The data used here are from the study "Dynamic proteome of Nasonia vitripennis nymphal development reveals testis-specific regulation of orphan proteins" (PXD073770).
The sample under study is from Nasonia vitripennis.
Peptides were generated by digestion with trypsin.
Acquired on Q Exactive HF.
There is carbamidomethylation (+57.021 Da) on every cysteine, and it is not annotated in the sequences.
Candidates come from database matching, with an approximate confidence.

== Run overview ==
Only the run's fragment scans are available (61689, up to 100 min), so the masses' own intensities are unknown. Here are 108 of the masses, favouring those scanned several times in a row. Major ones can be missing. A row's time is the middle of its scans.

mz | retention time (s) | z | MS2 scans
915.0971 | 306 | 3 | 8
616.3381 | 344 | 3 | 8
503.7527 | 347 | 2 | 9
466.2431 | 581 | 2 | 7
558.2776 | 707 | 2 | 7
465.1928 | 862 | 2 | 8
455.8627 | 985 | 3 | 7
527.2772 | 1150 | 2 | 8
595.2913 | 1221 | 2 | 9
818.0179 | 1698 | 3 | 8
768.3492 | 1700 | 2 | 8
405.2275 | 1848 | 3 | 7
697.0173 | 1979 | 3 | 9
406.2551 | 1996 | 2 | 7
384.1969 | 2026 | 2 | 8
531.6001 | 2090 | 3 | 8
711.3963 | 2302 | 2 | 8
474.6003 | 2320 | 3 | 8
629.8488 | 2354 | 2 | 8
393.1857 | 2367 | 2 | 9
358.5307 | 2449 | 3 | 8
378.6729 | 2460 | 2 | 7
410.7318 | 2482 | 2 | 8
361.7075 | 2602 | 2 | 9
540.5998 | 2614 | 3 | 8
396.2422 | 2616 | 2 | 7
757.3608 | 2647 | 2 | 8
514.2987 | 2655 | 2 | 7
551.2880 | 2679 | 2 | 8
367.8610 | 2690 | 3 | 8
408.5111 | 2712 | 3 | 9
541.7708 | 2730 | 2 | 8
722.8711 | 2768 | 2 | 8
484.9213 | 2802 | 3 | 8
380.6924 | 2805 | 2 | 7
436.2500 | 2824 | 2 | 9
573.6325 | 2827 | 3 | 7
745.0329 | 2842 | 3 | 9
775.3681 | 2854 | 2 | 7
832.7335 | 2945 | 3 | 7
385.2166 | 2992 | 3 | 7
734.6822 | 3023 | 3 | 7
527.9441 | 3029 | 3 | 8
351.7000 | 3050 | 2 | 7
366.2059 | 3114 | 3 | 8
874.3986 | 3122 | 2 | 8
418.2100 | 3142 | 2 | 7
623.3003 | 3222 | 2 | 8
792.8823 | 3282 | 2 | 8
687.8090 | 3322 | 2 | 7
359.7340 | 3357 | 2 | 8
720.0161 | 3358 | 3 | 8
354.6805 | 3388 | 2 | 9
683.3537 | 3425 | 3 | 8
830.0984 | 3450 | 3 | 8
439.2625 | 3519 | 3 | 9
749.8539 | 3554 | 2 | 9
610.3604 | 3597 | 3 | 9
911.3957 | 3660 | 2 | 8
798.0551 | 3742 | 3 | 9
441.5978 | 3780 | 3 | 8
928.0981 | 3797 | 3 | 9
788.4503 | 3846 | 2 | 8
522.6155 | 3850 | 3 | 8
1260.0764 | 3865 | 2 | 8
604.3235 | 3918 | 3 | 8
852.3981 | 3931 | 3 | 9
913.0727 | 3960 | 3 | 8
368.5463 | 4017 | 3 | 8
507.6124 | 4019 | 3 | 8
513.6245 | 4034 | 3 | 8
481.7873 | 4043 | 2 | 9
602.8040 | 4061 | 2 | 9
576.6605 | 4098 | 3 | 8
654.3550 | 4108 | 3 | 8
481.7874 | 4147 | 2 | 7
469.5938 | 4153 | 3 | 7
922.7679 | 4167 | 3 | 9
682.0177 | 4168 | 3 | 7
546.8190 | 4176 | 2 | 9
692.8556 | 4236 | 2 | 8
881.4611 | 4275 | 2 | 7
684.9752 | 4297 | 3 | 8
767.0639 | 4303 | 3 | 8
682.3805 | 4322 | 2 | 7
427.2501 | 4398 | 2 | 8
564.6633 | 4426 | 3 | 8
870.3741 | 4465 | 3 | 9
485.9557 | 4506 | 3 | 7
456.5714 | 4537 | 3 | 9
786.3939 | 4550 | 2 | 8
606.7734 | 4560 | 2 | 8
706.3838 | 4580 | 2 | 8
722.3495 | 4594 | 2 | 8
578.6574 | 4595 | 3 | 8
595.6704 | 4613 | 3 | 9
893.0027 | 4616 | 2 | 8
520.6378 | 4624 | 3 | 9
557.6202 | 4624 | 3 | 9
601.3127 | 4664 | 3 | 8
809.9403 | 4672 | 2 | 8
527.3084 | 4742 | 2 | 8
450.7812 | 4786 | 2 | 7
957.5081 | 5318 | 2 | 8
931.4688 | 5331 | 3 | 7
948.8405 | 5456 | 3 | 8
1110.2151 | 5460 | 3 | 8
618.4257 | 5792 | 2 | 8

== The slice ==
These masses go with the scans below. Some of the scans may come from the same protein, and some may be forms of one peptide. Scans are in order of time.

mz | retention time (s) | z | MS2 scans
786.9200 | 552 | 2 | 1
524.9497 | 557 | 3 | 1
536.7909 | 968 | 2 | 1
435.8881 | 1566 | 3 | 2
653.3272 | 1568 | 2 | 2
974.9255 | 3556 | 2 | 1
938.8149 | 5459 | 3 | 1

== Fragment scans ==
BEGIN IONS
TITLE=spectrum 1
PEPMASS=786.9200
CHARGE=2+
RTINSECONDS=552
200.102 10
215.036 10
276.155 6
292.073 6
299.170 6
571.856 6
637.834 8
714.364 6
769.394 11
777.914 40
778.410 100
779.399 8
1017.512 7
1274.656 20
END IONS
Call: QAVGSLQQNKDKEK (90%)
Source protein: 26S proteasome non-ATPase regulatory subunit 4 (100119629, A0A7M7G659)
Fragment annotation: 778.410 (p-NH3^2), 777.914 (p-H2O^2), 1274.656 (y11), 200.102 (b2), 637.834 (y11^2), 1017.512 (y8), 714.364 (y13-NH3^2), 299.170 (b3), 276.155 (y2)

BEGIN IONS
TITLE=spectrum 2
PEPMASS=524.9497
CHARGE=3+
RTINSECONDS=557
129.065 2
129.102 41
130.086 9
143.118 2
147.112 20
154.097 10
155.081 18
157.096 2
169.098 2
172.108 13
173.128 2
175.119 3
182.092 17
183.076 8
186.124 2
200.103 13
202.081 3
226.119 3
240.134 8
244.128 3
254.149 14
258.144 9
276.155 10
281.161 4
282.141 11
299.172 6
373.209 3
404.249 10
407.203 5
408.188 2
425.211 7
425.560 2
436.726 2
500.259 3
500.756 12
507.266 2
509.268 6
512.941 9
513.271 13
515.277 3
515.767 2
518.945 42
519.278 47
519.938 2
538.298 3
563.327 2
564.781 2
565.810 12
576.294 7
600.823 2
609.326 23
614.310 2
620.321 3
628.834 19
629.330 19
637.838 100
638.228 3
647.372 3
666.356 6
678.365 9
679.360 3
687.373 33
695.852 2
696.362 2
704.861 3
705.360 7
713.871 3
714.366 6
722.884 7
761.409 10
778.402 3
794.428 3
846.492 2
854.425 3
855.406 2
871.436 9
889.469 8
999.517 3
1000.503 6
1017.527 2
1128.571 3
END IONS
The same neutral mass as scan 1, at another charge and at about the same time. Shared peaks include that scan's b2, b3, y2, y8 and y11^2.
Call: QAVGSLQQNKDKEK (99%)
Source protein: 26S proteasome non-ATPase regulatory subunit 4 (100119629, A0A7M7G659)
Fragment annotation: 637.838 (y11^2), 519.278 (y4), 518.945 (p-H2O^3), 129.102 (y1-H2O), 687.373 (y12^2), 609.326 (y10^2), 147.112 (y1), 629.330 (y11-NH3^2), 628.834 (y11-H2O^2), 182.092 (b2-H2O), 172.108 (a2), 200.103 (b2), 500.756 (y8-NH3^2), 565.810 (y9^2), 282.141 (b3-NH3), 761.409 (y6), 404.249 (y3), 276.155 (y2), 130.086 (y1-NH3), 258.144 (y2-H2O), 678.365 (y12-H2O^2), 183.076 (b2-NH3), 889.469 (y7), 425.211 (b5-H2O), 705.360 (b13-NH3^2), 576.294 (b11-H2O^2), 722.884 (y13^2), 509.268 (y8^2), 714.366 (y13-NH3^2), 1000.503 (y8-NH3), 299.172 (b3), 666.356 (b7-H2O), 281.161 (b3-H2O), 704.861 (b13-H2O^2), 713.871 (b13^2), 500.259 (y8-H2O^2), 538.298 (b6-H2O), 244.128 (KD internal), 647.372 (y5), 999.517 (y8-H2O), 1017.527 (y8), 436.726 (y7-NH3^2), 157.096 (VG internal), 600.823 (y10-NH3^2), 425.560 (y11^3)

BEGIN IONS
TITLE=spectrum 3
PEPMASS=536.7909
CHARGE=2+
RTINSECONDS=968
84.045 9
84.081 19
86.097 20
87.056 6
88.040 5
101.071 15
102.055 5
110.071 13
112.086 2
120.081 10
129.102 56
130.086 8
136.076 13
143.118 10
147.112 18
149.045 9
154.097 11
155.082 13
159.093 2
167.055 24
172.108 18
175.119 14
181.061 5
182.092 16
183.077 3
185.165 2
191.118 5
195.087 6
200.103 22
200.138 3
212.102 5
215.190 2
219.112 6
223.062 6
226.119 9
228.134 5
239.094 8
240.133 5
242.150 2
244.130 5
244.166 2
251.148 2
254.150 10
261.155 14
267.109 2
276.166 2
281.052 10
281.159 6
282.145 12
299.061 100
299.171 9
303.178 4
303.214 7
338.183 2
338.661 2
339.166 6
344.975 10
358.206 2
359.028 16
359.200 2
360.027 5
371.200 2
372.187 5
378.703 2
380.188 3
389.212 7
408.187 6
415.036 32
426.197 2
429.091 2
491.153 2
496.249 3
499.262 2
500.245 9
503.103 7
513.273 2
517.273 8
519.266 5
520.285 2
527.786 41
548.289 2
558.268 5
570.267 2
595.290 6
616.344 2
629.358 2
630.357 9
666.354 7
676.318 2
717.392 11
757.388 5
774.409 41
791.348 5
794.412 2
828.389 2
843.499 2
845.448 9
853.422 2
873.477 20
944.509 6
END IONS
Relative to scan 1, the neutral mass is about 500.26 Da lighter. The peaks in common include that scan's b2 and b3. Moved by the same mass: that scan's y11 to 774.409 (y7 here).
Call: QAVGSLQQNK (99%)
Source protein: 26S proteasome non-ATPase regulatory subunit 4 (100119629, A0A7M7G659)
Fragment annotation: 129.102 (y1-H2O), 774.409 (y7), 527.786 (p-H2O^2), 200.103 (b2), 86.097 (immonium L/I), 873.477 (y8), 84.081 (immonium K-NH3), 147.112 (y1), 172.108 (a2), 182.092 (b2-H2O), 101.071 (a1), 261.155 (y2), 282.145 (b3-NH3), 717.392 (y6), 630.357 (y5), 500.245 (y4-NH3), 84.045 (immonium Q-NH3), 299.171 (b3), 517.273 (y4), 130.086 (y1-NH3), 389.212 (y3), 666.354 (b7-H2O), 281.159 (b3-H2O), 944.509 (y9), 87.056 (immonium N), 339.166 (b4-NH3), 228.134 (AVG internal), 372.187 (y3-NH3), 757.388 (y7-NH3), 244.130 (y2-NH3), 183.077 (b2-NH3), 499.262 (y4-H2O), 371.200 (y3-H2O), 359.200 (y6^2), 338.183 (b4-H2O), 426.197 (b5-NH3), 794.412 (b8-H2O), 378.703 (y7-H2O^2)

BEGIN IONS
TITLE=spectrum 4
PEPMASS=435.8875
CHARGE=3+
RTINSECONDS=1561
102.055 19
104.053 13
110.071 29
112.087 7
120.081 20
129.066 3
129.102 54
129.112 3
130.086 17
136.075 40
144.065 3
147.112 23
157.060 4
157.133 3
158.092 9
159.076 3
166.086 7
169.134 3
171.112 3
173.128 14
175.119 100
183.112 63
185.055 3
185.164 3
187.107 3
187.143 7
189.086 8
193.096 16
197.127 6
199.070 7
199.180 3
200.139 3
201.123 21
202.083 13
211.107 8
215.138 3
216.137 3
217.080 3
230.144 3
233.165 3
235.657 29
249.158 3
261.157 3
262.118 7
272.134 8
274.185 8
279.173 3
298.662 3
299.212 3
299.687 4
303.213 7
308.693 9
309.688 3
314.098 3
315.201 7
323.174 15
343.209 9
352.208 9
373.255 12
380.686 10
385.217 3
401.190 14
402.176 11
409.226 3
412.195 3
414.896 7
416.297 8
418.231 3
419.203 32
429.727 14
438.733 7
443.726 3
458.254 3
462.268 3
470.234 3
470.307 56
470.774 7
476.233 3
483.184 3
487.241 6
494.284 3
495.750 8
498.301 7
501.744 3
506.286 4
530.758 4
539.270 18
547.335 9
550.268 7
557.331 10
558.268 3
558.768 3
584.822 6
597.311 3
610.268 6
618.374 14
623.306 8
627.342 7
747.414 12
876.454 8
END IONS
Call: EVSNEEAMLKR (99%)
Source protein: 26S proteasome non-ATPase regulatory subunit 4 (100119629, A0A7M7G659)
Fragment annotation: 175.119 (y1), 201.123 (a2), 102.055 (a1), 539.270 (y9^2), 429.727 (y7-H2O^2), 618.374 (y5), 104.053 (immonium M), 747.414 (y6), 158.092 (y1-NH3), 547.335 (y4), 495.750 (y8^2), 416.297 (y3), 211.107 (b2-H2O), 876.454 (y7), 112.087 (immonium R-NH3), 303.213 (y2), 438.733 (y7^2), 487.241 (y8-NH3^2), 530.758 (y9-NH3^2), 309.688 (y5^2), 129.112 (immonium R), 200.139 (y3-NH3^2)

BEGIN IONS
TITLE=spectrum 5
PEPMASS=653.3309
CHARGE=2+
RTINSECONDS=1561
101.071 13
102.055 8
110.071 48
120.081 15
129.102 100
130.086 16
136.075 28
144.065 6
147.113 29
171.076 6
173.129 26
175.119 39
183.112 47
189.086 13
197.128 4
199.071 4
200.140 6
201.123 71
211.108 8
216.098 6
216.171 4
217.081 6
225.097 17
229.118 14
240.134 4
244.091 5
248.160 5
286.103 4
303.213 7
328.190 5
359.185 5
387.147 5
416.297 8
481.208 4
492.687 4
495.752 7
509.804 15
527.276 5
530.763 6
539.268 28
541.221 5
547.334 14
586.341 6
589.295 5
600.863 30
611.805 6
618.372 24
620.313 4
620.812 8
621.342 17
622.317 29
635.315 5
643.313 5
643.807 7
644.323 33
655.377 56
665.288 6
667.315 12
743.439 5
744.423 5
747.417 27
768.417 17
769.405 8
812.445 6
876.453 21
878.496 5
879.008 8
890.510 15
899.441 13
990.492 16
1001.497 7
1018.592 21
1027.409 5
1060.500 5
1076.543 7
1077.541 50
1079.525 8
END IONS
The same neutral mass as scan 4, in a different charge state and at about the same time. Shared peaks include scan 4's y2, y3, y4, y5, y6, y7, y8^2 and y9^2.
Call: EVSNEEAMLKR (90%)
Source protein: 26S proteasome non-ATPase regulatory subunit 4 (100119629, A0A7M7G659)
Fragment annotation: 201.123 (a2), 1077.541 (y9), 175.119 (y1), 644.323 (p-H2O^2), 539.268 (y9^2), 747.417 (y6), 618.372 (y5), 876.453 (y7), 990.492 (y8), 547.334 (y4), 229.118 (b2), 102.055 (a1), 211.108 (b2-H2O), 416.297 (y3), 303.213 (y2), 495.752 (y8^2), 530.763 (y9-NH3^2), 1060.500 (y9-NH3), 541.221 (b5-H2O)

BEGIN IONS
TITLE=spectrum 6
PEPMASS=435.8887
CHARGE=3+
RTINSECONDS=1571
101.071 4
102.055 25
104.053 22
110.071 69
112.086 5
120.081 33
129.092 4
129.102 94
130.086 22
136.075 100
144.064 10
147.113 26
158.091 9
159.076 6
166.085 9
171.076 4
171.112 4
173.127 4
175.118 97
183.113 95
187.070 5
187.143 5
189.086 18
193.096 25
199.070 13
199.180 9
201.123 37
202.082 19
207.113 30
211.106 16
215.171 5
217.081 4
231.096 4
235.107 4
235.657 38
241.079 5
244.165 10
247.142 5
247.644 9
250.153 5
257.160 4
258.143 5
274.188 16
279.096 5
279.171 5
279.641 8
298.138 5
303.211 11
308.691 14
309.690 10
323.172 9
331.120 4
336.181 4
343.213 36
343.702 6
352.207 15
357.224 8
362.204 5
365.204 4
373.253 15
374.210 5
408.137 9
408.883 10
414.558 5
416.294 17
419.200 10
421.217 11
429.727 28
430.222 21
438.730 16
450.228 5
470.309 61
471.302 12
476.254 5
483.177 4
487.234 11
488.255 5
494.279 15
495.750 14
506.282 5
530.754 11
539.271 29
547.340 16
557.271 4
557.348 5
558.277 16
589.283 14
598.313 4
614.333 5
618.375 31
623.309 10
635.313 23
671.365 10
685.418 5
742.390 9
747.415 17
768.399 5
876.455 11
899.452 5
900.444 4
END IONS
The same neutral mass as scan 5, at another charge and at about the same time. The peaks in common include that scan's y2, y3, y4, y5, y6, y7, y8^2 and y9^2.
Call: EVSNEEAMLKR (99%)
Source protein: 26S proteasome non-ATPase regulatory subunit 4 (100119629, A0A7M7G659)
Fragment annotation: 175.118 (y1), 201.123 (a2), 618.375 (y5), 539.271 (y9^2), 429.727 (y7-H2O^2), 102.055 (a1), 104.053 (immonium M), 430.222 (y7-NH3^2), 747.415 (y6), 416.294 (y3), 547.340 (y4), 211.106 (b2-H2O), 438.730 (y7^2), 495.750 (y8^2), 487.234 (y8-NH3^2), 303.211 (y2), 876.455 (y7), 530.754 (y9-NH3^2), 309.690 (y5^2), 158.091 (y1-NH3), 298.138 (b3-H2O), 374.210 (y6^2), 112.086 (immonium R-NH3), 331.120 (SNE internal), 557.271 (b10-H2O^2), 365.204 (y6-H2O^2)

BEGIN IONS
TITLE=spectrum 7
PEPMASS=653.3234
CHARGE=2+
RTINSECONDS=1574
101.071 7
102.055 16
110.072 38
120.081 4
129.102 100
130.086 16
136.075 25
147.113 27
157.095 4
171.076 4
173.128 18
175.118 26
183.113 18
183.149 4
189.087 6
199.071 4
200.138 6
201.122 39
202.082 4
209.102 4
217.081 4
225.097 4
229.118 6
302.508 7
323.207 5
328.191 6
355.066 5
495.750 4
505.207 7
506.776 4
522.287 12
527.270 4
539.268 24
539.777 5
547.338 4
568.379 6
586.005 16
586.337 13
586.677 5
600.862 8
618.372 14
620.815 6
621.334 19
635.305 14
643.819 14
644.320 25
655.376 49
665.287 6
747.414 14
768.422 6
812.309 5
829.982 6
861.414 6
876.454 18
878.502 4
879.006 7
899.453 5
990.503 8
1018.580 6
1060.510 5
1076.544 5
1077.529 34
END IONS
Same neutral mass as scan 4, at another charge and at about the same time. The peaks in common include that scan's y1, y4, y5, y6, y7, y8^2 and y9^2.
Call: EVSNEEAMLKR (90%)
Source protein: 26S proteasome non-ATPase regulatory subunit 4 (100119629, A0A7M7G659)
Fragment annotation: 201.122 (a2), 1077.529 (y9), 175.118 (y1), 644.320 (p-H2O^2), 539.268 (y9^2), 876.454 (y7), 102.055 (a1), 747.414 (y6), 618.372 (y5), 990.503 (y8), 229.118 (b2), 1060.510 (y9-NH3), 547.338 (y4), 495.750 (y8^2)

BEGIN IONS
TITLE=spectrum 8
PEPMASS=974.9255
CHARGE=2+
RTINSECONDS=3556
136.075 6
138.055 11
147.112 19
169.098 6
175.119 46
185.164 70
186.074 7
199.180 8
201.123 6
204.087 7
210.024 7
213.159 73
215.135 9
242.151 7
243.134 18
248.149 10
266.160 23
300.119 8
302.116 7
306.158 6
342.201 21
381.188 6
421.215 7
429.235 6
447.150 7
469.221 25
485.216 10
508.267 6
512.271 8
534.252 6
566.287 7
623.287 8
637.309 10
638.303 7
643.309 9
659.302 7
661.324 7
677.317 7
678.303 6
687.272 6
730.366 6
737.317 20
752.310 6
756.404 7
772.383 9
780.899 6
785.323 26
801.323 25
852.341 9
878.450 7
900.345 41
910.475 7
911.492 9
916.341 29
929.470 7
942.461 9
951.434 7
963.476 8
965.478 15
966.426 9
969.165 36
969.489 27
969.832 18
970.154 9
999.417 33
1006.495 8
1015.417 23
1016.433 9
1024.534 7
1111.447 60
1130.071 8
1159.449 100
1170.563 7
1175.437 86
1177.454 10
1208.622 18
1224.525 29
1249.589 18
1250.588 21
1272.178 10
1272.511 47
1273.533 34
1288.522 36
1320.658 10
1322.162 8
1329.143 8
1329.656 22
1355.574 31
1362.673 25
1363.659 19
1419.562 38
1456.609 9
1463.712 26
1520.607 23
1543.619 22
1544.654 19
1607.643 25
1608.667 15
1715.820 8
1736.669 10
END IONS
Call: VLESTM[Oxidation]ICVDNSDYMR (80%); VLESTMICVDNSDYM[Oxidation]R (20%)
Source protein: 26S proteasome non-ATPase regulatory subunit 4 (100119629, A0A7M7G659)
Fragment annotation for the leading candidate: 1159.449 (y9), 213.159 (b2), 185.164 (a2), 1272.511 (y10), 175.119 (y1), 900.345 (y7), 1419.562 (y11), 999.417 (y8), 1355.574 (y11-CH4SO), 785.323 (y6), 469.221 (y3), 1607.643 (y13), 1520.607 (y12), 342.201 (b3), 1736.669 (y14), 1456.609 (y12-CH4SO), 772.383 (b7-H2O), 512.271 (b5-H2O), 677.317 (b6), 659.302 (b6-H2O), 306.158 (y2), 429.235 (b4), 136.075 (immonium Y)

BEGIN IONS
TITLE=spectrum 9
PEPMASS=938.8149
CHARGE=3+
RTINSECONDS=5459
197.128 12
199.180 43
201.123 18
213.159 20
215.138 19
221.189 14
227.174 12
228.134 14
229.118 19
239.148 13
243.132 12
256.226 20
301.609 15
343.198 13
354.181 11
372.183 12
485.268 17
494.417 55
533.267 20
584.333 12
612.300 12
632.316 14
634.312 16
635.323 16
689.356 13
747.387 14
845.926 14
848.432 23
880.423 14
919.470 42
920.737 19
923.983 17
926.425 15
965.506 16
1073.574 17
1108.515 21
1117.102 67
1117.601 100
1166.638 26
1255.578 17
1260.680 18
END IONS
Call: SNPENNVGLMTLANVEVLATLTSDVGR (60%)
Source protein: 26S proteasome non-ATPase regulatory subunit 4 (100119629, A0A7M7G659), if the peptide is right
Fragment annotation: 919.470 (y9), 848.432 (y8), 533.267 (y5), 1260.680 (y12), 634.312 (y6), 747.387 (y7)

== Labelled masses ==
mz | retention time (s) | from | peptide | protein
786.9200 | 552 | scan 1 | QAVGSLQQNKDKEK | 26S proteasome non-ATPase regulatory subunit 4 (A0A7M7G659)
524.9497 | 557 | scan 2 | QAVGSLQQNKDKEK | 26S proteasome non-ATPase regulatory subunit 4 (A0A7M7G659)
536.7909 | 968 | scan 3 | QAVGSLQQNK | 26S proteasome non-ATPase regulatory subunit 4 (A0A7M7G659)
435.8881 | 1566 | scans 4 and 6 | EVSNEEAMLKR | 26S proteasome non-ATPase regulatory subunit 4 (A0A7M7G659)
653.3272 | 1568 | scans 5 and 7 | EVSNEEAMLKR | 26S proteasome non-ATPase regulatory subunit 4 (A0A7M7G659)
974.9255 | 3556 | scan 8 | VLESTM[Oxidation]ICVDNSDYMR (site uncertain) | 26S proteasome non-ATPase regulatory subunit 4 (A0A7M7G659)
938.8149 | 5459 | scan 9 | SNPENNVGLMTLANVEVLATLTSDVGR (uncertain) | 26S proteasome non-ATPase regulatory subunit 4 (A0A7M7G659), if the peptide is right

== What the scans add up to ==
- Scans 1, 2, 3, 4, 5, 6, 7 and 8: 4 peptides of 26S proteasome non-ATPase regulatory subunit 4 (100119629, A0A7M7G659). These scans cover residues 2-17, 252-262 and 358-371 of its 383 residues. Scan 9 may belong here too.